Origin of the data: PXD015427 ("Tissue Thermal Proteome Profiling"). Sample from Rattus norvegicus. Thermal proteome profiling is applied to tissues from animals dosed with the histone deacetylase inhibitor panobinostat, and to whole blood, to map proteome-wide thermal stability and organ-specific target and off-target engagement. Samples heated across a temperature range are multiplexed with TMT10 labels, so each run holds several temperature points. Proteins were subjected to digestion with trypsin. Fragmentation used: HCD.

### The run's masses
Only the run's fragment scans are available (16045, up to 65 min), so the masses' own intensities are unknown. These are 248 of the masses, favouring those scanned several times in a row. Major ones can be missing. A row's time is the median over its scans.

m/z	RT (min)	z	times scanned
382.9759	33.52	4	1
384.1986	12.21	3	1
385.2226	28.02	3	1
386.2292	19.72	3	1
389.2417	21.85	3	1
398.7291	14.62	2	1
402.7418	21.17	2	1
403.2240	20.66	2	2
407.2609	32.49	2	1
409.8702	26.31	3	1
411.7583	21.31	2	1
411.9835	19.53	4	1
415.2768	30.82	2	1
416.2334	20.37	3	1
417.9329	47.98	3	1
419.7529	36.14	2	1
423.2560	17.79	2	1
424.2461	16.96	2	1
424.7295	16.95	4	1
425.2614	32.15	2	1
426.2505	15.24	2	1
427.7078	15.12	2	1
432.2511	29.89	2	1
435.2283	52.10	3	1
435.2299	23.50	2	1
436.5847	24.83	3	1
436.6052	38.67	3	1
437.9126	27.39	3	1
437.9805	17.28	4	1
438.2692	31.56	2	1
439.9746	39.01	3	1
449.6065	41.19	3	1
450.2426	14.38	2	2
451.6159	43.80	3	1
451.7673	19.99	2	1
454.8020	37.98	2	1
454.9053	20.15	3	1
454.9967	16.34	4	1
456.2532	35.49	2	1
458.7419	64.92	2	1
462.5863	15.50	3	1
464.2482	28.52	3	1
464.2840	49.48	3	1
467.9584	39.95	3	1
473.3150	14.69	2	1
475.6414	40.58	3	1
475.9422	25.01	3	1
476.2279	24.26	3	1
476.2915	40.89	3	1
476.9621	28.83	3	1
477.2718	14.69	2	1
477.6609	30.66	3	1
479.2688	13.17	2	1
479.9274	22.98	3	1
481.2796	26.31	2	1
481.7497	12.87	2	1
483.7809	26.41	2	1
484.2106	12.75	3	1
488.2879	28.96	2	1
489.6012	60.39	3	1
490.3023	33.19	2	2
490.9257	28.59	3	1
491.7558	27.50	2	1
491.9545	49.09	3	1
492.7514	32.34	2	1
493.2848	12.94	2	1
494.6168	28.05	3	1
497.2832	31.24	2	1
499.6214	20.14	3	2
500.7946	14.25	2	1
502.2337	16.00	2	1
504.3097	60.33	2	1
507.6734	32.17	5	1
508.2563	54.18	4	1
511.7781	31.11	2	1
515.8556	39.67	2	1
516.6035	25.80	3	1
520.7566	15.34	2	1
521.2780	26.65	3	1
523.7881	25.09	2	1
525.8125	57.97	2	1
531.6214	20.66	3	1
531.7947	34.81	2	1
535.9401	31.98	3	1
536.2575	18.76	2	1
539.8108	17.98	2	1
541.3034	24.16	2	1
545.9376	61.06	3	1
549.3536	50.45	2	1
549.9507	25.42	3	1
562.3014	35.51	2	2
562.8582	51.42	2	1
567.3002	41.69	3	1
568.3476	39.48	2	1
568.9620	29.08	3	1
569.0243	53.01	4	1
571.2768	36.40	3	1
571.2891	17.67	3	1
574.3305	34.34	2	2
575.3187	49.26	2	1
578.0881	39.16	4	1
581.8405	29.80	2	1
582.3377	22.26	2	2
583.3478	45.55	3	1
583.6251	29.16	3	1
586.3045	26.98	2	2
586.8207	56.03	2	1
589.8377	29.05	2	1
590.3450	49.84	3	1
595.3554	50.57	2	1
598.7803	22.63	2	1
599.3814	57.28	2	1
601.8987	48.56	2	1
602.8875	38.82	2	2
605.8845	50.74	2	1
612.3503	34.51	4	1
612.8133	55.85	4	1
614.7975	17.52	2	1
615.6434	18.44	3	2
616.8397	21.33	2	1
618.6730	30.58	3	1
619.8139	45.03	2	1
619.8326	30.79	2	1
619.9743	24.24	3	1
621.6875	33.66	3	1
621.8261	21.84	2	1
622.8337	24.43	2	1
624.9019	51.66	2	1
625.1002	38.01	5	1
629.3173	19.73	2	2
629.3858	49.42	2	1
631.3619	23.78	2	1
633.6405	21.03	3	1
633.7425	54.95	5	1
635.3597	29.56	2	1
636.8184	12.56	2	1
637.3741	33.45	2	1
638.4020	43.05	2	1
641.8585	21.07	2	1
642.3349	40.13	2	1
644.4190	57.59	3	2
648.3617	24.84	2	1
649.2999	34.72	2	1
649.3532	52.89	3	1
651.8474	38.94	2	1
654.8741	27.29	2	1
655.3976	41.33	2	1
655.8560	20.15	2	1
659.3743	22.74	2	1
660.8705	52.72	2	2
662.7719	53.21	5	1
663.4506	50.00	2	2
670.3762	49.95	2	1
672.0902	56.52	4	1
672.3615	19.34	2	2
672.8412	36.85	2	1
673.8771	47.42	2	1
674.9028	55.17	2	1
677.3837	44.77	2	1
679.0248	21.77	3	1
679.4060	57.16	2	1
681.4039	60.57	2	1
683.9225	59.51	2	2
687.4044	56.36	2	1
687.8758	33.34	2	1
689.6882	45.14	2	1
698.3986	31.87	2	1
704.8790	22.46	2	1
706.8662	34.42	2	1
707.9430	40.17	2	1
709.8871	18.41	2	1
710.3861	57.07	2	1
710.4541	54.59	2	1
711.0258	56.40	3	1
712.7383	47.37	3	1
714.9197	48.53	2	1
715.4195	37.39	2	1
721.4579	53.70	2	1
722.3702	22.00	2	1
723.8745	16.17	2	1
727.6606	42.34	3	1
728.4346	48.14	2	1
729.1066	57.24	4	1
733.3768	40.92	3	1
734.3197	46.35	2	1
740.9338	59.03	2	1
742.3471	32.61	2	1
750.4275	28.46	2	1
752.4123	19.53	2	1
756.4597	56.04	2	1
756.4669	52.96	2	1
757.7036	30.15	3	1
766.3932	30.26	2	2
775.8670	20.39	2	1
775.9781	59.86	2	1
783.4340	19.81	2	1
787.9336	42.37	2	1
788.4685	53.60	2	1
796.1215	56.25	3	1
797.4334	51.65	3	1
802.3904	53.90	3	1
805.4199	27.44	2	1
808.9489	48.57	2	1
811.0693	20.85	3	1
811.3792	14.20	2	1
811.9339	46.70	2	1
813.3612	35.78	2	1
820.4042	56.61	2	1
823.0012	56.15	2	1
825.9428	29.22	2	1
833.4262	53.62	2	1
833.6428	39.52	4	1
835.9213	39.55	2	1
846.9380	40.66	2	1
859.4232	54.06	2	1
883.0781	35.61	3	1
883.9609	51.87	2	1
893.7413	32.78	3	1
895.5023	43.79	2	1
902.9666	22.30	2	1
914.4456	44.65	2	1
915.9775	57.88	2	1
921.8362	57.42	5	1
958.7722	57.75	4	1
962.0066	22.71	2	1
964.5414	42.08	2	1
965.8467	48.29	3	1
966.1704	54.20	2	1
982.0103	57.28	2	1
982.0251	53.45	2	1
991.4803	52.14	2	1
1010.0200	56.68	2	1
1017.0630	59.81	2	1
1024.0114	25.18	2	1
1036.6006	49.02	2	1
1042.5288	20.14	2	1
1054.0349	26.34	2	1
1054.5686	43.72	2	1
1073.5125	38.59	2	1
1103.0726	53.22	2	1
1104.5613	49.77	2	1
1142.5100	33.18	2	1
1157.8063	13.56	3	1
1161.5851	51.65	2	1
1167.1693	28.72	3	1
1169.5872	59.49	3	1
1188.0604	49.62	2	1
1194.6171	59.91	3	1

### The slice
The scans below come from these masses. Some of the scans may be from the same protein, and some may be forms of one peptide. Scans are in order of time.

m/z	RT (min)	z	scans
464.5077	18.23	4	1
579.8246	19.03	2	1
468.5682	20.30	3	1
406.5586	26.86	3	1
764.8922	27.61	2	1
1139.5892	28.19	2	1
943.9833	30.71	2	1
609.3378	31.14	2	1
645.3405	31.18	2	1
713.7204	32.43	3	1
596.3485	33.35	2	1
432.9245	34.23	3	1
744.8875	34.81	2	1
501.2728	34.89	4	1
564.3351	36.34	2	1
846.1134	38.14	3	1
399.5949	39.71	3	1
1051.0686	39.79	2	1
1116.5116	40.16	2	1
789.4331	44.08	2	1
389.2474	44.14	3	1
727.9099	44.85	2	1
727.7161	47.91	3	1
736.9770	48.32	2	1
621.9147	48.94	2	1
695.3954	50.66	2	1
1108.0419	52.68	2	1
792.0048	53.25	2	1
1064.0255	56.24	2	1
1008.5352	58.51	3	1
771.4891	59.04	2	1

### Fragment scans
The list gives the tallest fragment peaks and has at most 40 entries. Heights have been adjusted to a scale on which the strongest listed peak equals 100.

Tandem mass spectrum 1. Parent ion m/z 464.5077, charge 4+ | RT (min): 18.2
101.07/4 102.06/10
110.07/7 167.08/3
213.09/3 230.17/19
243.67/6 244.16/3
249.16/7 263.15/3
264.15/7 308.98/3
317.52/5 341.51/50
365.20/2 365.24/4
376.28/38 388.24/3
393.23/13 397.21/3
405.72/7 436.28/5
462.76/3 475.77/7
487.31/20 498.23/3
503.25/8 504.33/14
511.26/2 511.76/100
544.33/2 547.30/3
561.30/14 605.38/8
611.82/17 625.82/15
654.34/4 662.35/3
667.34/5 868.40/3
Assignment: (tmt)-GTHERPDVETQK(tmt) (secure)
Source protein: Ubiquitin carboxyl-terminal hydrolase 4 (Usp4, B2GUZ1)
Matched peaks:
  511.76 b7++
  341.51 b7+++
  376.28 y1
  487.31 y2-NH3
  230.17 cleaved tag
  625.82 b9++
  561.30 b8++
  504.33 y2
  102.06 imm. E
  503.25 b7-NH3++
  605.38 y3
  110.07 imm. H
  405.72 b5++
  667.34 b10-H2O++
  654.34 b4
  101.07 imm. Q
  388.24 b2
  498.23 int ERPD
  244.16 y2-NH3++
  397.21 b5-NH3++
  263.15 b3++
  213.09 int PD

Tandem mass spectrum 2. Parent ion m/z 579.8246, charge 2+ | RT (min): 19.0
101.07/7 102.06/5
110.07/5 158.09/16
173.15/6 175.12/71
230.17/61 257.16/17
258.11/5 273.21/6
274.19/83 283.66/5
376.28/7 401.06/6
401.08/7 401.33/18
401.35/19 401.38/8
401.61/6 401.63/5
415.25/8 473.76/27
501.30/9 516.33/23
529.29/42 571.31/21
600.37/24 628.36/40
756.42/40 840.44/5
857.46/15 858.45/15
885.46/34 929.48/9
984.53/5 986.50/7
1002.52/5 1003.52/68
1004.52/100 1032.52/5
Assignment: (tmt)-ANNVQEVR (secure)
Source protein: Mitochondrial disaggregase (Clpb, Q9WTT2)
Matched peaks:
  274.19 y2
  175.12 y1
  230.17 cleaved tag
  529.29 b3
  628.36 b4
  756.42 b5
  885.46 b6
  600.37 a4
  571.31 parent-NH3++
  257.16 y2-NH3
  158.09 y1-NH3
  857.46 a6
  858.45 y7
  501.30 a3
  415.25 b2
  101.07 imm. Q
  273.21 a1
  102.06 imm. E
  984.53 b7
  258.11 int QE
  840.44 y7-H2O

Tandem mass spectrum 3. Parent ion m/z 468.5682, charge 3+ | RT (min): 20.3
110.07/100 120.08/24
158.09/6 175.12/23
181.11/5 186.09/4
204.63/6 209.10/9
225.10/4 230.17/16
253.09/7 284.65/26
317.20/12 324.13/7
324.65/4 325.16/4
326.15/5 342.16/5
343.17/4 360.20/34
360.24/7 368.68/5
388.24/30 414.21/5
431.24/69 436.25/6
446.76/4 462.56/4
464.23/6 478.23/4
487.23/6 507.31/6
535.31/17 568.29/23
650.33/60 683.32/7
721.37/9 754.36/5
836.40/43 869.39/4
Assignment: (tmt)-SAFDADHAGQR (secure)
Source protein: YLP motif-containing protein 1 (Ylpm1, A0A0G2JYQ3)
Matched peaks:
  110.07 imm. H
  431.24 y4
  650.33 b4
  836.40 b6
  360.20 y3
  388.24 b2
  284.65 y5++
  120.08 imm. F
  175.12 y1
  568.29 y5
  535.31 b3
  230.17 cleaved tag
  317.20 b1
  721.37 b5
  209.10 int HA
  324.13 int ADH
  253.09 int DH
  683.32 y6
  360.24 a2
  487.23 b7++
  507.31 a3
  158.09 y1-NH3
  342.16 y6++
  414.21 y4-NH3
  181.11 int HA-CO
  754.36 y7
  368.68 y7-H2O++
  225.10 int DH-CO
  186.09 int GQ
  462.56 parent-H2O+++
  343.17 y3-NH3
  478.23 b7-H2O++
  869.39 y8

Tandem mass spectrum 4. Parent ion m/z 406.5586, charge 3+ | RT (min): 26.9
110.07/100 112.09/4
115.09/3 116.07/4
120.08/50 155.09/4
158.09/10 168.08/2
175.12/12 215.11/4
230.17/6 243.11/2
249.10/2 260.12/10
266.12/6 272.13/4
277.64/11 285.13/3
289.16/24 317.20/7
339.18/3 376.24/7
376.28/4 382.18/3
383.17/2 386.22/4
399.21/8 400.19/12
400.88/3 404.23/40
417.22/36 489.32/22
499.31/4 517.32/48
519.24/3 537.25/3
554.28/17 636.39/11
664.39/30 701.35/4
Assignment: (tmt)-SSLFHQGGR (secure)
Source protein: Nucleoporin 43 (Nup43, A0ABK0LHU0)
Matched peaks:
  110.07 imm. H
  120.08 imm. F
  517.32 b3
  404.23 b2
  417.22 y4
  664.39 b4
  289.16 y3
  489.32 a3
  554.28 y5
  400.19 y4-NH3
  175.12 y1
  277.64 y5++
  636.39 a4
  158.09 y1-NH3
  399.21 y7-NH3++
  317.20 b1
  376.24 a2
  230.17 cleaved tag
  266.12 int HQ
  499.31 b3-H2O
  386.22 b2-H2O
  112.09 imm. R-NH3
  215.11 y2-NH3
  701.35 y6
  272.13 y3-NH3
  285.13 int FH
  537.25 y5-NH3
  400.88 parent-NH3+++
  243.11 int QGG

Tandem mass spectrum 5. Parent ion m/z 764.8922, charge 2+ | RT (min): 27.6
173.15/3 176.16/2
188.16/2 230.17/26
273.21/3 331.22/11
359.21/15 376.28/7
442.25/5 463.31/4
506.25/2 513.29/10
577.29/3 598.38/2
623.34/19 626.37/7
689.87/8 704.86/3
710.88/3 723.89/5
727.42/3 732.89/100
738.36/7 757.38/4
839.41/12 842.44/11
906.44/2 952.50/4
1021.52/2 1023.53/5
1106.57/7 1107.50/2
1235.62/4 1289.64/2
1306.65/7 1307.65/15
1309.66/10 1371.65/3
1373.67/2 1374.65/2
Assignment: (tmt)-EM(ox)AITDC(cam)SK(tmt) (secure)
Source protein: Tetratricopeptide repeat domain 1 (Ttc1, A0ABK0LFF9)
Matched peaks:
  732.89 parent-CH4SO++
  230.17 cleaved tag
  623.34 y3
  359.21 b1
  839.41 y5
  331.22 a1
  842.44 b6-CH4SO
  513.29 b3-CH4SO
  376.28 y1
  626.37 b4-CH4SO
  738.36 y4
  1106.57 y8-CH4SO
  1023.53 y7
  442.25 b2-CH4SO
  952.50 y6
  463.31 y2
  577.29 b3
  727.42 b5-CH4SO
  506.25 b2
  906.44 b6

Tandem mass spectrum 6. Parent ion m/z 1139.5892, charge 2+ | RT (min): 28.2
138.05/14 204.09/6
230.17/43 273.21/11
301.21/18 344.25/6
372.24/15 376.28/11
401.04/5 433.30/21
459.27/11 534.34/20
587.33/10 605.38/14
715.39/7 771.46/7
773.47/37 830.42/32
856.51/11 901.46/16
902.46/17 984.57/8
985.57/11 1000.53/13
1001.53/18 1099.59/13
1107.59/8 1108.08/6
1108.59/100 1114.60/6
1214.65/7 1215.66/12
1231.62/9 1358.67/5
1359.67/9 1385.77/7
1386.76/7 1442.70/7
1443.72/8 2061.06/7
Assignment: (tmt)-AASQQDAVTEGAM(ox)PAATGK(tmt) (secure)
Source protein: Myb-binding protein 1A (Mybbp1a, O35821)
Matched peaks:
  230.17 cleaved tag
  773.47 y6
  830.42 b6
  433.30 y2
  534.34 y3
  301.21 b1
  902.46 b7 iso1
  901.46 b7
  372.24 b2
  605.38 y4
  1000.53 b8
  376.28 y1
  856.51 y7-CH4SO
  273.21 a1
  459.27 b3
  587.33 b4
  1107.59 parent-CH4SO++
  984.57 y9-CH4SO
  715.39 b5
  344.25 a2
  1358.67 b12

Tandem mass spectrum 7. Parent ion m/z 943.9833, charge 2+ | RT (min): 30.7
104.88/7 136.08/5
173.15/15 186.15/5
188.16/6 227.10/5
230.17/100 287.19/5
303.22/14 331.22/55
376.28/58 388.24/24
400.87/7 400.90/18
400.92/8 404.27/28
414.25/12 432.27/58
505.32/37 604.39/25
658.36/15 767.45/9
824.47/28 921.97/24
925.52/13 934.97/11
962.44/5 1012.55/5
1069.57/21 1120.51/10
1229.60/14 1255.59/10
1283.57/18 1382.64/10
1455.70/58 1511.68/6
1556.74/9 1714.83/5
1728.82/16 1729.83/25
Assignment: (tmt)-TTPEC(cam)GSTGYVEK(tmt) (secure)
Source protein: Protein JTB (Jtb, O88823)
Matched peaks:
  230.17 cleaved tag
  376.28 y1
  1455.70 y11
  432.27 b2
  331.22 b1
  505.32 y2
  824.47 y5
  404.27 a2
  604.39 y3
  1069.57 y8
  1283.57 b10
  658.36 b4
  303.22 a1
  1229.60 y9
  925.52 y6
  414.25 b2-H2O
  934.97 parent-H2O++
  1255.59 a10
  1120.51 b9
  1382.64 b11
  767.45 y4
  1556.74 y12
  1511.68 b12
  227.10 int PE
  962.44 b7
  1012.55 y7
  136.08 imm. Y

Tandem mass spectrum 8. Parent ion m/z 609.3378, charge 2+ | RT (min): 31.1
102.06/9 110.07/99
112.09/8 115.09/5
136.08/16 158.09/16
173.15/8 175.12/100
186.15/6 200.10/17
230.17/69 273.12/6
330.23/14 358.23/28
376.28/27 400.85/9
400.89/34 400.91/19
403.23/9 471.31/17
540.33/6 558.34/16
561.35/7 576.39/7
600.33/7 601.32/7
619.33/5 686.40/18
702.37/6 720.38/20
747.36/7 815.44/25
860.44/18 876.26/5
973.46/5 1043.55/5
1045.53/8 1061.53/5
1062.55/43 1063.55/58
Assignment: (tmt)-QLSQELDR (secure)
Source protein: Progesterone immunomodulatory binding factor 1 (Pibf1, D3ZU21)
Matched peaks:
  175.12 y1
  230.17 cleaved tag
  358.23 b1
  815.44 b5
  860.44 y7
  686.40 b4
  471.31 b2
  558.34 b3
  158.09 y1-NH3
  330.23 a1
  102.06 imm. E
  403.23 y3
  112.09 imm. R-NH3
  600.33 parent-H2O++
  747.36 y6
  273.12 y2-NH3
  540.33 b3-H2O
  1043.55 b7

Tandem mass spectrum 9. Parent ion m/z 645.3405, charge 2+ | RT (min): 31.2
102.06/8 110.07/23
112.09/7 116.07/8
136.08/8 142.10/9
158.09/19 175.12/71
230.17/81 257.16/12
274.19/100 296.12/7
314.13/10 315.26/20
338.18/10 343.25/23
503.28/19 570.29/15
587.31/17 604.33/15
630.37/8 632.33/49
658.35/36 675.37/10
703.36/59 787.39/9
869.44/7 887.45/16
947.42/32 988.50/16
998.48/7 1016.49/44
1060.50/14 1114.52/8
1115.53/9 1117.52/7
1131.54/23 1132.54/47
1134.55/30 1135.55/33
Assignment: (tmt)-LC(cam)EAEAP(ox)VR (favoured)
Source protein: Protein JTB (Jtb, O88823), if the peptide is right
Matched peaks:
  274.19 y2
  230.17 cleaved tag
  175.12 y1
  703.36 b4
  632.33 b3
  1016.49 b7
  658.35 y6
  947.42 y8
  343.25 b1
  315.26 a1
  503.28 b2
  158.09 y1-NH3
  587.31 y5
  988.50 a7
  570.29 y5-NH3
  604.33 a3
  257.16 y2-NH3
  314.13 int EAP(ox)
  675.37 a4
  787.39 y7
  102.06 imm. E
  296.12 int EAP(ox)-H2O
  112.09 imm. R-NH3
  998.48 b7-H2O

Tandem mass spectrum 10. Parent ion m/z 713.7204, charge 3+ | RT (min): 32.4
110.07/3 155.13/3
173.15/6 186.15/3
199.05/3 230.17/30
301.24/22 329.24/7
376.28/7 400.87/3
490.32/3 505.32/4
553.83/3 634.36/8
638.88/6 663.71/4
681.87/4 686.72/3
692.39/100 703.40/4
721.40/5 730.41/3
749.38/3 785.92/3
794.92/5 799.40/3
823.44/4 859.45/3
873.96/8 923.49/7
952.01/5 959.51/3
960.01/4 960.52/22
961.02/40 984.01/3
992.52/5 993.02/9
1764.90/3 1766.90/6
Assignment: (tmt)-VM(ox)EEEGLK(tmt)DEEK(tmt) (secure)
Source protein: non-specific serine/threonine protein kinase (Stk38, A0A8I6GKQ3)
Matched peaks:
  692.39 parent-CH4SO+++
  230.17 cleaved tag
  301.24 a1
  634.36 y3
  376.28 y1
  329.24 b1
  638.88 y7++
  823.44 y10-H2O++
  703.40 y8++
  505.32 y2
  553.83 y5++
  749.38 y4
  799.40 b5-CH4SO

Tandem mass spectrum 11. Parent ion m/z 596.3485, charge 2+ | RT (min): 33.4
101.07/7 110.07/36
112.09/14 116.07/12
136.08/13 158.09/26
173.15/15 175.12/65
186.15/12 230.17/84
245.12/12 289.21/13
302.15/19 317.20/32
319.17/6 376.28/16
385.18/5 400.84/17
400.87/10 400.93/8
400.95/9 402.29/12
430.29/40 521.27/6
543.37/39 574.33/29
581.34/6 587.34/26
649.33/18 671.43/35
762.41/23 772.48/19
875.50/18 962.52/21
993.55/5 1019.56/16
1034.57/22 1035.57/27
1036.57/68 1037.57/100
Assignment: (tmt)-SLLQTTGSR (secure)
Source protein: DDHD domain containing 1 (Ddhd1, F7FIA6)
Matched peaks:
  230.17 cleaved tag
  175.12 y1
  430.29 b2
  543.37 b3
  671.43 b4
  317.20 b1
  587.34 parent-H2O++
  158.09 y1-NH3
  762.41 y7
  772.48 b5
  302.15 y3-NH3
  649.33 y6
  875.50 y8
  112.09 imm. R-NH3
  289.21 a1
  402.29 a2
  245.12 y2-NH3
  101.07 imm. Q
  319.17 y3
  521.27 y5

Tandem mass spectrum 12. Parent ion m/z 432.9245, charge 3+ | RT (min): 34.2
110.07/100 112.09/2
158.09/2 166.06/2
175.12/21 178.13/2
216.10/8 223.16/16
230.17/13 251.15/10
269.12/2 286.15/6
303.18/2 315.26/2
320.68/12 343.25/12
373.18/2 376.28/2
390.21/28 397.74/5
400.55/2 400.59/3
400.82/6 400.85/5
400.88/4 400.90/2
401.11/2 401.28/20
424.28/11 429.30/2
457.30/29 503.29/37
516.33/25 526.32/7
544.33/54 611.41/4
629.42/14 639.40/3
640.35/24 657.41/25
Assignment: (tmt)-LNSIHISQR (secure)
Source protein: Activating signal cointegrator 1 complex subunit 1 (Ascc1, G3V619)
Matched peaks:
  110.07 imm. H
  544.33 b3
  503.29 y4
  457.30 b2
  390.21 y3
  657.41 b4
  516.33 a3
  640.35 y5
  175.12 y1
  223.16 int IH-CO
  629.42 a4
  230.17 cleaved tag
  343.25 b1
  320.68 y5++
  251.15 int IH
  216.10 int SQ
  526.32 b3-H2O
  286.15 y2-NH3
  397.74 b5++
  639.40 b4-H2O
  373.18 y3-NH3
  158.09 y1-NH3
  315.26 a1
  303.18 y2
  429.30 a2
  112.09 imm. R-NH3

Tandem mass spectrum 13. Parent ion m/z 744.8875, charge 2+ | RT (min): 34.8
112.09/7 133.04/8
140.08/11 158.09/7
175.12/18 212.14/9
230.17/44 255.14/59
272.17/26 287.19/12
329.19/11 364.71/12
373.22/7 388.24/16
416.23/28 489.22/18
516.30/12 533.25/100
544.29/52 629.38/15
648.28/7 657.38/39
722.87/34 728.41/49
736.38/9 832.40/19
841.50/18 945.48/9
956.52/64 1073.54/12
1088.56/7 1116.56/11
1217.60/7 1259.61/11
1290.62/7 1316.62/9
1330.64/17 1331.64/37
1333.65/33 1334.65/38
Assignment: (tmt)-GEQIALDC(cam)TPR (secure)
Source protein: Basal cell adhesion molecule (Bcam, Q9ESS6)
Matched peaks:
  533.25 y4
  956.52 b7
  255.14 y2-NH3
  544.29 b3
  728.41 b5
  230.17 cleaved tag
  657.38 b4
  416.23 b2
  272.17 y2
  832.40 y7
  841.50 b6
  175.12 y1
  388.24 a2
  629.38 a4
  1073.54 y9
  287.19 b1
  516.30 a3
  1116.56 b8
  736.38 parent-NH3++
  945.48 y8
  133.04 imm. C(cam)
  112.09 imm. R-NH3
  648.28 y5
  1217.60 b9
  1088.56 a8
  373.22 y3
  158.09 y1-NH3

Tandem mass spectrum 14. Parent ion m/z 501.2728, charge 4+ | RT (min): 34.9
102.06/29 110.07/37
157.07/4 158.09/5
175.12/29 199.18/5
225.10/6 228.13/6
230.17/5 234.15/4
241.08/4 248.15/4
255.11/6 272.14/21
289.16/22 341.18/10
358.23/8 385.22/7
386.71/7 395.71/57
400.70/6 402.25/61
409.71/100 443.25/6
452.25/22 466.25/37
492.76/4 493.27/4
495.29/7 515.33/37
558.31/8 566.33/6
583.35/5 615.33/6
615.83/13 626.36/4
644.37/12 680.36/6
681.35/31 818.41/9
Assignment: (tmt)-QHADHLALNEEIINR (secure)
Source protein: Microtubule-actin cross-linking factor 1 (Macf1, D3ZHV2)
Matched peaks:
  409.71 b5++
  402.25 y3
  466.25 b6++
  515.33 y4
  110.07 imm. H
  681.35 b4
  175.12 y1
  102.06 imm. E
  289.16 y2
  272.14 y2-NH3
  644.37 y5
  341.18 b4++
  818.41 b5
  358.23 b1
  558.31 b8++
  495.29 b2
  385.22 y3-NH3
  566.33 b3
  400.70 b5-H2O++
  228.13 int LN
  615.33 b9++
  230.17 cleaved tag
  158.09 y1-NH3
  493.27 b7-H2O++ iso1
  626.36 y5-H2O
  248.15 b2++
  492.76 b7-H2O++

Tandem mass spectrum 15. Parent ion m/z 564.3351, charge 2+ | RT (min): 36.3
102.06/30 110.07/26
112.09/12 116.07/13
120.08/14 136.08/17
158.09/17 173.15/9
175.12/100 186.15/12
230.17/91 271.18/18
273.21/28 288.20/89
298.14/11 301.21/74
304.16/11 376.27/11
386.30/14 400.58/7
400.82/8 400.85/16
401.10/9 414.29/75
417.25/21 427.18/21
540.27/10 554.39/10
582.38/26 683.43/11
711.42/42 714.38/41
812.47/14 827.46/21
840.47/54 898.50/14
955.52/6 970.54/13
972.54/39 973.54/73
Assignment: (tmt)-ALPAEEIR (secure)
Source protein: ATPase WRNIP1 (Wrnip1, Q8CG07)
Matched peaks:
  175.12 y1
  230.17 cleaved tag
  288.20 y2
  414.29 b2
  301.21 b1
  840.47 b6
  711.42 b5
  714.38 y6
  102.06 imm. E
  273.21 a1
  582.38 b4
  827.46 y7
  427.18 int PAEE
  417.25 y3
  271.18 y2-NH3
  158.09 y1-NH3
  812.47 a6
  386.30 a2
  112.09 imm. R-NH3
  298.14 int PAE
  683.43 a5
  540.27 int PAEEI
  554.39 a4

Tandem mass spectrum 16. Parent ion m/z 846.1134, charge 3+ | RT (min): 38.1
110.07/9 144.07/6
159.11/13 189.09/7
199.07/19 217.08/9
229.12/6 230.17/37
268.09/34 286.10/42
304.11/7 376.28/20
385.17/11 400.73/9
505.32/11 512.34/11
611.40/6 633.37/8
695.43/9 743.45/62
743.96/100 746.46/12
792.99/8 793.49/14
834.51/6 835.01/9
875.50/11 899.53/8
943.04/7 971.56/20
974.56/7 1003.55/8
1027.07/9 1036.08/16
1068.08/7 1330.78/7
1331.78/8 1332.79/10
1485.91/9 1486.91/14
Assignment: DTSVEGSEM(ox)VPGK(tmt)VELQEK(tmt) (secure)
Source protein: Regulator of chromosome condensation 1 (Rcc1, A0A8I6AEW5)
Matched peaks:
  743.96 y9++ iso1
  743.45 y9++
  286.10 b3-H2O
  230.17 cleaved tag
  376.28 y1
  199.07 b2-H2O
  1486.91 y9 iso1
  793.49 y10++ iso1
  746.46 y4
  505.32 y2
  385.17 b4-H2O
  875.50 y5
  512.34 int PGK(tmt)
  1485.91 y9
  217.08 b2
  792.99 y10++
  633.37 y3
  304.11 b3
  189.09 a2
  611.40 int VPGK(tmt)

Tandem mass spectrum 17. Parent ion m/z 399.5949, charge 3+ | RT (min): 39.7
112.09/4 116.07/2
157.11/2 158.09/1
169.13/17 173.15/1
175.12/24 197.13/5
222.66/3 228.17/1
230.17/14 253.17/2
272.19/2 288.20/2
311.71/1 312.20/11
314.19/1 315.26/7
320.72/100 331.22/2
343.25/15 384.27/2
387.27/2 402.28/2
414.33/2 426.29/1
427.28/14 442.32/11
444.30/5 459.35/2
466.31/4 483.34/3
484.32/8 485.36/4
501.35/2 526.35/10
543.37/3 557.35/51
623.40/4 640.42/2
Assignment: (tmt)-LVDPVLRR (secure)
Source protein: Solute carrier family 15 member 4 (Slc15a4, O09014)
Matched peaks:
  320.72 y5++
  557.35 b3
  175.12 y1
  169.13 int PV-CO
  343.25 b1
  427.28 y3-NH3
  230.17 cleaved tag
  312.20 y5-NH3++
  442.32 b2
  526.35 y4-NH3
  315.26 a1
  444.30 y3
  197.13 int PV
  112.09 imm. R-NH3
  466.31 int PVLR
  623.40 y5-NH3
  543.37 y4
  222.66 y3++
  272.19 y4++
  640.42 y5
  414.33 a2
  157.11 y1-H2O
  331.22 y2
  314.19 y2-NH3
  158.09 y1-NH3
  426.29 y3-H2O

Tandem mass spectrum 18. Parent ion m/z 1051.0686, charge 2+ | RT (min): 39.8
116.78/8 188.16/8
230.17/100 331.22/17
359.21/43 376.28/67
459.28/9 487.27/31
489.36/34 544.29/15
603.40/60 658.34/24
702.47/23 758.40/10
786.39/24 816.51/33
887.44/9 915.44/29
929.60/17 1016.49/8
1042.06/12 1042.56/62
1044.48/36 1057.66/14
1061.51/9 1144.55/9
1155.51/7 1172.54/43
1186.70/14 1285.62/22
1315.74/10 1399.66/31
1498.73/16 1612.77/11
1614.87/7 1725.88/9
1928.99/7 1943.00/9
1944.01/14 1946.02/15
Assignment: (tmt)-EQGNQEEQLNVNLK(tmt) (secure)
Source protein: Basal cell adhesion molecule (Bcam, Q9ESS6)
Matched peaks:
  230.17 cleaved tag
  376.28 y1
  1042.56 parent-NH3++
  603.40 y3
  359.21 b1
  1172.54 b8
  1044.48 b7
  489.36 y2
  816.51 y5
  487.27 b2
  1399.66 b10
  915.44 b6
  658.34 b4
  786.39 b5
  702.47 y4
  1285.62 b9
  929.60 y6
  331.22 a1
  1498.73 b11
  544.29 b3
  1057.66 y7
  1186.70 y8
  1042.06 parent-H2O++
  1612.77 b12
  1315.74 y9
  758.40 a5
  887.44 a6
  459.28 a2
  1144.55 a8
  1016.49 a7
  1614.87 y12
  1155.51 b8-NH3

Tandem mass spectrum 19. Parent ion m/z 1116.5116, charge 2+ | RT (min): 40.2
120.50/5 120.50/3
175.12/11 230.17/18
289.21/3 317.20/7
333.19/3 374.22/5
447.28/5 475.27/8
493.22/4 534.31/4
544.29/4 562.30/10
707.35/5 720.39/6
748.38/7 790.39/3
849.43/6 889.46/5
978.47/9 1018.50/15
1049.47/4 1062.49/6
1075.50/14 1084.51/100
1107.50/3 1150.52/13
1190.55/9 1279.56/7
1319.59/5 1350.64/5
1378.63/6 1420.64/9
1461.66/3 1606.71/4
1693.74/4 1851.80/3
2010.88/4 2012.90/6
Assignment: (tmt)-SGTSWTEGDEVM(ox)LTC(cam)SAR (secure)
Source protein: Basal cell adhesion molecule (Bcam, Q9ESS6)
Matched peaks:
  1084.51 parent-CH4SO++
  230.17 cleaved tag
  1018.50 y9-CH4SO
  1150.52 b9
  175.12 y1
  562.30 b4
  1190.55 y11-CH4SO
  1420.64 y13-CH4SO
  978.47 b7
  475.27 b3
  748.38 b5
  1279.56 b10
  317.20 b1
  1378.63 b11
  720.39 a5
  849.43 b6
  1350.64 a11
  374.22 b2
  889.46 y8-CH4SO
  447.28 a3
  1319.59 y12-CH4SO
  707.35 y6
  534.31 a4
  1693.74 y15-CH4SO
  544.29 b4-H2O
  493.22 y4
  1606.71 y14-CH4SO
  1461.66 b12-CH4SO
  333.19 y3
  289.21 a1
  1851.80 y17-CH4SO
  1107.50 parent-H2O++
  790.39 y7-CH4SO

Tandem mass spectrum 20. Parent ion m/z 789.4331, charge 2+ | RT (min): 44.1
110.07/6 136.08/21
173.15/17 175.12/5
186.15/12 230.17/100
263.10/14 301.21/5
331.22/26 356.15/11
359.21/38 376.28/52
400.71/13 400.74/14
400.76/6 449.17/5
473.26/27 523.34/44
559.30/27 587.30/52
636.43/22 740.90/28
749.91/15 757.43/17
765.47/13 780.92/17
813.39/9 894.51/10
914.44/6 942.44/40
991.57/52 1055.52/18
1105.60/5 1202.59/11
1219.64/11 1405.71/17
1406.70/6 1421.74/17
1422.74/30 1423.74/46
Assignment: (tmt)-ENNPEEIFK(tmt) (secure)
Source protein: Methyltransferase HEMK2 (N6amt1, D4ACA2)
Matched peaks:
  230.17 cleaved tag
  587.30 b3
  991.57 y6
  376.28 y1
  523.34 y2
  942.44 b6
  359.21 b1
  473.26 b2
  559.30 a3
  331.22 a1
  636.43 y3
  1055.52 b7
  780.92 parent-NH3++
  765.47 y4
  356.15 int PEE
  1202.59 b8
  1219.64 y8
  894.51 y5
  813.39 b5
  914.44 a6
  1105.60 y7

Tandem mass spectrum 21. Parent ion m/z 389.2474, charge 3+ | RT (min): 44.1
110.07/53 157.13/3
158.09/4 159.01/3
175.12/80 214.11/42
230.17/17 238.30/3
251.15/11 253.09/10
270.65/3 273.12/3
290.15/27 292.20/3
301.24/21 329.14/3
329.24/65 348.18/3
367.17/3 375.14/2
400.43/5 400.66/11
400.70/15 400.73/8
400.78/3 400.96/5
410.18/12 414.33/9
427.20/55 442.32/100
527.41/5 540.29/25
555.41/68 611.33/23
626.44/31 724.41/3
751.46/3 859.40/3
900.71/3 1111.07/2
Assignment: (tmt)-VLLALHDR (secure)
Source protein: ASH2 like histone lysine methyltransferase complex subunit (Ash2l, A0A0G2JT90)
Matched peaks:
  442.32 b2
  175.12 y1
  555.41 b3
  329.24 b1
  427.20 y3
  110.07 imm. H
  214.11 y3++
  626.44 b4
  290.15 y2
  540.29 y4
  611.33 y5
  301.24 a1
  230.17 cleaved tag
  410.18 y3-NH3
  251.15 int LH
  253.09 int HD
  414.33 a2
  527.41 a3
  158.09 y1-NH3
  270.65 y4++
  724.41 y6
  273.12 y2-NH3

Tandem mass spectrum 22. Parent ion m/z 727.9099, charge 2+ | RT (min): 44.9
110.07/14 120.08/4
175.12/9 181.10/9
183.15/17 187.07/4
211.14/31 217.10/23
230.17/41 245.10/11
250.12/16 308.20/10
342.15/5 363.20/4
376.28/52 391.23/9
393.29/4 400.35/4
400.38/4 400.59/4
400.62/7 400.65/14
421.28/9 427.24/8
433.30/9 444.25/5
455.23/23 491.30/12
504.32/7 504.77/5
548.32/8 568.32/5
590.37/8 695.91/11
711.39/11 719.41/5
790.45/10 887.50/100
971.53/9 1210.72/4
Assignment: M(ox)PPLIPAEVDK(tmt) (probable); MP(ox)PLIPAEVDK(tmt) (outside chance)
The fragments leave the site open.
Source protein: Microtubule-actin cross-linking factor 1 (Macf1, D3ZHV2)
Matched peaks, taking the likeliest candidate:
  887.50 y6
  376.28 y1
  230.17 cleaved tag
  211.14 int PL
  217.10 a2
  455.23 b4
  183.15 int PL-CO
  491.30 y2
  245.10 b2
  695.91 parent-CH4SO++
  790.45 y5
  308.20 int PPL
  181.10 b2-CH4SO
  391.23 b4-CH4SO
  421.28 int PPLI
  590.37 y3
  427.24 a4
  504.32 b5-CH4SO
  444.25 y6++
  342.15 b3
  568.32 b5
  719.41 y4
  1210.72 y9

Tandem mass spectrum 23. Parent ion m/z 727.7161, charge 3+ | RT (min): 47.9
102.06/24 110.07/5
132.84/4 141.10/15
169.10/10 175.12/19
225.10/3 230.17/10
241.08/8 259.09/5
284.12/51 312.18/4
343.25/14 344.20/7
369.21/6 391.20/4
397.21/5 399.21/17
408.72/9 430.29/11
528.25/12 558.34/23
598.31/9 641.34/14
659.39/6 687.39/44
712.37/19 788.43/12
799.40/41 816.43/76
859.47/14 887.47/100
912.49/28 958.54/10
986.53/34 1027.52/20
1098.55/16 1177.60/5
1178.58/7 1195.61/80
Assignment: (tmt)-LSQEEAVPADLSALESHR (secure)
Source protein: Microtubule-actin cross-linking factor 1 (Macf1, D3ZHV2)
Matched peaks:
  887.47 b6
  1195.61 y11
  816.43 b5
  284.12 int PAD
  687.39 b4
  799.40 y7
  986.53 b7
  912.49 y8
  102.06 imm. E
  558.34 b3
  1027.52 y9
  175.12 y1
  712.37 y6
  399.21 y3
  1098.55 y10
  141.10 int PA-CO
  859.47 a6
  641.34 y5
  343.25 b1
  788.43 a5
  528.25 y4
  430.29 b2
  230.17 cleaved tag
  169.10 int PA
  958.54 a7
  598.31 y11++
  241.08 int EE-H2O
  1178.58 y11-NH3
  659.39 a4
  259.09 int EE
  397.21 int EAVP
  1177.60 y11-H2O
  110.07 imm. H
  312.18 y2
  391.20 y7-H2O++
  225.10 int SH

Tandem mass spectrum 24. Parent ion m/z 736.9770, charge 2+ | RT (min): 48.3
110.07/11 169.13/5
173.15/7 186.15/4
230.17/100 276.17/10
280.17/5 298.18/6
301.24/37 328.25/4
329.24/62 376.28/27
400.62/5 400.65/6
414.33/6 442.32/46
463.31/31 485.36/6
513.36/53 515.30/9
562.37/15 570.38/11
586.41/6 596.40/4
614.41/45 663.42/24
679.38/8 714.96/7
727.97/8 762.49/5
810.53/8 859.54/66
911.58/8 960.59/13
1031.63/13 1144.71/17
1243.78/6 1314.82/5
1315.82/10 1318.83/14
Assignment: (tmt)-VLATPVTVSK(tmt) (secure)
Source protein: Zinc finger protein 512B (Zfp512b, A0A8I6AJD9)
Matched peaks:
  230.17 cleaved tag
  859.54 y6
  329.24 b1
  513.36 b3
  442.32 b2
  614.41 b4
  301.24 a1
  463.31 y2
  376.28 y1
  663.42 y4
  1144.71 y9
  562.37 y3
  1031.63 y8
  960.59 y7
  727.97 parent-H2O++
  810.53 b6
  911.58 b7
  586.41 a4
  298.18 int TPV
  414.33 a2
  485.36 a3
  280.17 int TPV-H2O
  762.49 y5
  596.40 b4-H2O

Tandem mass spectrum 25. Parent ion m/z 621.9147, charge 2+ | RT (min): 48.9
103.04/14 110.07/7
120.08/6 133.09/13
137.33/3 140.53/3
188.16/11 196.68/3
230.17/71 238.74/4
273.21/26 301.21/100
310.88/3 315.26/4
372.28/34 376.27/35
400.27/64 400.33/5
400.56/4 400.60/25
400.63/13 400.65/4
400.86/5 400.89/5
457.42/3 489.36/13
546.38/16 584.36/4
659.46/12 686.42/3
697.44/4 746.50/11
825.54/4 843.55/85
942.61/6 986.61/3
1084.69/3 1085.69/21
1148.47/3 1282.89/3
Assignment: (tmt)-GIPSLGIK(tmt) (secure)
Source protein: UBX domain containing 6 (Predicted), isoform CRA_a (Ubxn8, A6IVT0)
Matched peaks:
  843.55 y6
  230.17 cleaved tag
  400.27 b2
  376.27 y1
  372.28 a2
  546.38 y3
  489.36 y2
  659.46 y4
  746.50 y5
  584.36 b4
  825.54 y6-H2O
  697.44 b5

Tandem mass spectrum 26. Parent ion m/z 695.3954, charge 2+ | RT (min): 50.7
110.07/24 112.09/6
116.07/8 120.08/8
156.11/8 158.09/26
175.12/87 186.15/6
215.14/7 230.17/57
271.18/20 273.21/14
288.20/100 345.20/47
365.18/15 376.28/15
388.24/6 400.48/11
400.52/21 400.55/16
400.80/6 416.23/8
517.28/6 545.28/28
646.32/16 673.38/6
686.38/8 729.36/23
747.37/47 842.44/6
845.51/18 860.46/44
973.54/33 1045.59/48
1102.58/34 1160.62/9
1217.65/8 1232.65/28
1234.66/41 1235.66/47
Assignment: (tmt)-DAETTLLELR (secure)
Source protein: Keratin, type I cytoskeletal 18 (Krt18, Q5BJY9) (or a close relative)
Matched peaks:
  288.20 y2
  175.12 y1
  230.17 cleaved tag
  1045.59 y9
  747.37 b5
  345.20 b1
  860.46 b6
  1102.58 b8
  973.54 b7
  545.28 b3
  158.09 y1-NH3
  729.36 b5-H2O
  271.18 y2-NH3
  845.51 y7
  646.32 b4
  416.23 b2
  686.38 parent-H2O++
  215.14 int TL
  842.44 b6-H2O
  112.09 imm. R-NH3
  388.24 a2
  517.28 a3

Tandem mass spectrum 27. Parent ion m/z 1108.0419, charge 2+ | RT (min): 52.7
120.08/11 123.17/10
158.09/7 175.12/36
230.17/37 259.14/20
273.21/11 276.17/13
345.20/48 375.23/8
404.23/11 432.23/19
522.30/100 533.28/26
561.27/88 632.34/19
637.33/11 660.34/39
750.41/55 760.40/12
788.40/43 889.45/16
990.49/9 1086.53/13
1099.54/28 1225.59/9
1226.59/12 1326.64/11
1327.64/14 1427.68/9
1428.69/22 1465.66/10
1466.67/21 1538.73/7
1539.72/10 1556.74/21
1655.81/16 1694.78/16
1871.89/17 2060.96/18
Assignment: (tmt)-DSEVQTTSC(cam)LDLDFVTR (secure)
Source protein: Myb-binding protein 1A (Mybbp1a, O35821)
Matched peaks:
  522.30 y4
  561.27 b3
  750.41 y6
  345.20 b1
  788.40 b5
  660.34 b4
  230.17 cleaved tag
  175.12 y1
  1099.54 parent-NH3++
  533.28 a3
  259.14 y2-NH3
  432.23 b2
  632.34 a4
  889.45 b6
  1327.64 y11 iso1
  276.17 y2
  1226.59 y10 iso1
  760.40 a5
  1326.64 y11
  404.23 a2
  637.33 y5
  120.08 imm. F
  1465.66 b11
  990.49 b7
  1225.59 y10
  1427.68 y12
  375.23 y3
  158.09 y1-NH3

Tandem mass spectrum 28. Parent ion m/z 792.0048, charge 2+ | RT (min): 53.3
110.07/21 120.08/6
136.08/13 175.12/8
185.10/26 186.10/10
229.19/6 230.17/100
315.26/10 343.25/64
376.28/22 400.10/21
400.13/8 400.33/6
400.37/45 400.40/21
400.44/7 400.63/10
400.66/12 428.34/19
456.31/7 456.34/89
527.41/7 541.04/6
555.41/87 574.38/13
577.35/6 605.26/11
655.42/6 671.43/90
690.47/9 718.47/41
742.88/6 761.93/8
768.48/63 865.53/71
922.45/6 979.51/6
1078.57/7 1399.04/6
Assignment: (tmt)-LIVYPPPPTK(tmt) (secure)
Source protein: Sentrin-specific protease 7 (Senp7, D3ZF42)
Matched peaks:
  230.17 cleaved tag
  671.43 y4
  456.34 b2
  555.41 b3
  865.53 y6
  343.25 b1
  768.48 y5
  718.47 b4
  376.28 y1
  428.34 a2
  136.08 imm. Y
  574.38 y3
  315.26 a1
  690.47 a4
  527.41 a3

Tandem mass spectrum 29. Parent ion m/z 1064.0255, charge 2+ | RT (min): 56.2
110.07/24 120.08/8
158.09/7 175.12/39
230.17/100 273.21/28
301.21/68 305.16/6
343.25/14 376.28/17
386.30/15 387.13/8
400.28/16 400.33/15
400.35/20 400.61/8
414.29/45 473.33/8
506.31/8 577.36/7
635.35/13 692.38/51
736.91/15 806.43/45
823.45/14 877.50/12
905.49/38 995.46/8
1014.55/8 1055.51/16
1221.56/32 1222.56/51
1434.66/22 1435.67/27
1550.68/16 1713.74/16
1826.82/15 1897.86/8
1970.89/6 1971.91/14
Assignment: (tmt)-ALYDNVPEC(cam)AEELAFR picked at isotope +1 (secure)
Source protein: Neural precursor cell expressed, developmentally down-regulated 9 (Nedd9, A0ABK0LRW6)
Matched peaks:
  230.17 cleaved tag
  301.21 b1
  1222.56 y10 iso1
  692.38 b4
  414.29 b2
  806.43 b5
  175.12 y1
  905.49 b6
  1221.56 y10
  273.21 a1
  1435.67 y12 iso1
  1434.66 y12
  386.30 a2
  635.35 y5
  877.50 a6
  120.08 imm. F
  506.31 y4
  995.46 y8
  387.13 int PEC(cam)
  577.36 b3
  158.09 y1-NH3
  305.16 y2-NH3

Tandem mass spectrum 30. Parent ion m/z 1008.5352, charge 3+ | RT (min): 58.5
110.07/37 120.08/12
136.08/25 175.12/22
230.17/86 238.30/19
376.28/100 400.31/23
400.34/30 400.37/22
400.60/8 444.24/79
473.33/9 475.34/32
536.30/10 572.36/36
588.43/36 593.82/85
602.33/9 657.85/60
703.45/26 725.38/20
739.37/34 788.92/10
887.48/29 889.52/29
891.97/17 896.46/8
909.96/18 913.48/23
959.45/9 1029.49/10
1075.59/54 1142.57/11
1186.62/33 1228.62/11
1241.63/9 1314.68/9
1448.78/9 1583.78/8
Assignment: (tmt)-RAEVSN(deam)AIDQYVTGTIGEGEDLVK(tmt) (probable)
Source protein: Bifunctional purine biosynthesis protein ATIC (Atic, O35567)
Matched peaks:
  376.28 y1
  230.17 cleaved tag
  593.82 b9++
  444.24 b6++
  657.85 b10++
  1075.59 y8
  588.43 y3
  739.37 b11++
  1186.62 b9
  475.34 y2
  889.52 y6
  887.48 b6
  703.45 y4
  136.08 imm. Y
  909.96 b15-NH3++
  788.92 b12++
  536.30 b8++
  1314.68 b10

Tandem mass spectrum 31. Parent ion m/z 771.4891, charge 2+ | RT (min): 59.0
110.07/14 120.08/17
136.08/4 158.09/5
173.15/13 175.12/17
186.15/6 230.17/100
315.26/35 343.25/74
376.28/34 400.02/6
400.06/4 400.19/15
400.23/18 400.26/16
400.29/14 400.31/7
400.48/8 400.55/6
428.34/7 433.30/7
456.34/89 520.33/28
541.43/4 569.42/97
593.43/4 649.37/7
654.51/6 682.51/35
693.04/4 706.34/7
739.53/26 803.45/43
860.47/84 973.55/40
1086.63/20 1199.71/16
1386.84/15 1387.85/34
Assignment: (tmt)-LLLLGPGESGK(tmt) (secure)
Source protein: Guanine nucleotide-binding protein subunit alpha-15 (Gna15, O88302)
Matched peaks:
  230.17 cleaved tag
  569.42 b3
  456.34 b2
  860.47 y7
  343.25 b1
  803.45 y6
  973.55 y8
  682.51 b4
  315.26 a1
  376.28 y1
  520.33 y3
  739.53 b5
  1086.63 y9
  1199.71 y10
  649.37 y4
  428.34 a2
  433.30 y2
  654.51 a4
  541.43 a3

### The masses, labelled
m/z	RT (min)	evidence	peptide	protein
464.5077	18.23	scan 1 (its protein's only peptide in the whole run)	(tmt)-GTHERPDVETQK(tmt)	Usp4 (rests on one peptide)
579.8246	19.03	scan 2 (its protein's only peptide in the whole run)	(tmt)-ANNVQEVR	Clpb (rests on one peptide)
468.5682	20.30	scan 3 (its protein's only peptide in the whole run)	(tmt)-SAFDADHAGQR	Ylpm1 (rests on one peptide)
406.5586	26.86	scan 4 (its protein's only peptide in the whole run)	(tmt)-SSLFHQGGR	Nup43 (rests on one peptide)
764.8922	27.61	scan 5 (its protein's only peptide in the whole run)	(tmt)-EM(ox)AITDC(cam)SK(tmt)	Ttc1 (rests on one peptide)
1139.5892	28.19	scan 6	(tmt)-AASQQDAVTEGAM(ox)PAATGK(tmt)	Mybbp1a
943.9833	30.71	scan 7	(tmt)-TTPEC(cam)GSTGYVEK(tmt)	Jtb
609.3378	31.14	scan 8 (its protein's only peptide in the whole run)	(tmt)-QLSQELDR	Pibf1 (rests on one peptide)
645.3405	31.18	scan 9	(tmt)-LC(cam)EAEAP(ox)VR (uncertain)	Jtb, if the peptide is right
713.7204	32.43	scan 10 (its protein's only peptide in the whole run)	(tmt)-VM(ox)EEEGLK(tmt)DEEK(tmt)	Stk38 (rests on one peptide)
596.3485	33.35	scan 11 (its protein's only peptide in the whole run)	(tmt)-SLLQTTGSR	Ddhd1 (rests on one peptide)
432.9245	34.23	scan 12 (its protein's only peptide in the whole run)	(tmt)-LNSIHISQR	Ascc1 (rests on one peptide)
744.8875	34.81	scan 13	(tmt)-GEQIALDC(cam)TPR	Bcam
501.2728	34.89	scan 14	(tmt)-QHADHLALNEEIINR	Macf1
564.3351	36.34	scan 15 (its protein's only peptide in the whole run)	(tmt)-ALPAEEIR	Wrnip1 (rests on one peptide)
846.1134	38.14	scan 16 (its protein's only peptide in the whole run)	DTSVEGSEM(ox)VPGK(tmt)VELQEK(tmt)	Rcc1 (rests on one peptide)
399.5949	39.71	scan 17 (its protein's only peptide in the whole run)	(tmt)-LVDPVLRR	Slc15a4 (rests on one peptide)
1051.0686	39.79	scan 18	(tmt)-EQGNQEEQLNVNLK(tmt)	Bcam
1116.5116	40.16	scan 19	(tmt)-SGTSWTEGDEVM(ox)LTC(cam)SAR	Bcam
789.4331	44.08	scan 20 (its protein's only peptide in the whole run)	(tmt)-ENNPEEIFK(tmt)	N6amt1 (rests on one peptide)
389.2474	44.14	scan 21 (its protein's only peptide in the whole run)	(tmt)-VLLALHDR	Ash2l (rests on one peptide)
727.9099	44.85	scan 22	M(ox)PPLIPAEVDK(tmt) (site uncertain)	Macf1
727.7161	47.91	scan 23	(tmt)-LSQEEAVPADLSALESHR	Macf1
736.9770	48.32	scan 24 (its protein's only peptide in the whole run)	(tmt)-VLATPVTVSK(tmt)	Zfp512b (rests on one peptide)
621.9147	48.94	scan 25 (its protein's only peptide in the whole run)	(tmt)-GIPSLGIK(tmt)	Ubxn8 (rests on one peptide)
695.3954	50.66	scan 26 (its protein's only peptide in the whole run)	(tmt)-DAETTLLELR	Krt18 (or a close relative) (rests on one peptide)
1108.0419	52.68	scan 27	(tmt)-DSEVQTTSC(cam)LDLDFVTR	Mybbp1a
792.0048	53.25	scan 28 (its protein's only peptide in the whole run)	(tmt)-LIVYPPPPTK(tmt)	Senp7 (rests on one peptide)
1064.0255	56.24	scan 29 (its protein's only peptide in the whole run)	(tmt)-ALYDNVPEC(cam)AEELAFR picked at isotope +1	Nedd9 (rests on one peptide)
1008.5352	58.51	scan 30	(tmt)-RAEVSN(deam)AIDQYVTGTIGEGEDLVK(tmt)	Atic
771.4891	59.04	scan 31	(tmt)-LLLLGPGESGK(tmt)	Gna15

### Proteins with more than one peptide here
- Scans 6 and 27: 2 peptides of Myb-binding protein 1A (Mybbp1a, O35821). These scans cover residues 957-973 and 1198-1216 of its 1344 residues.
- Scans 13, 18 and 19: 3 peptides of Basal cell adhesion molecule (Bcam, Q9ESS6). These scans cover residues 40-50, 300-313 and 454-471 of its 624 residues.
- Scans 14, 22 and 23: 3 peptides of Microtubule-actin cross-linking factor 1 (Macf1, D3ZHV2). These scans cover residues 1180-1197, 3534-3548 and 3958-3968 of its 5430 residues.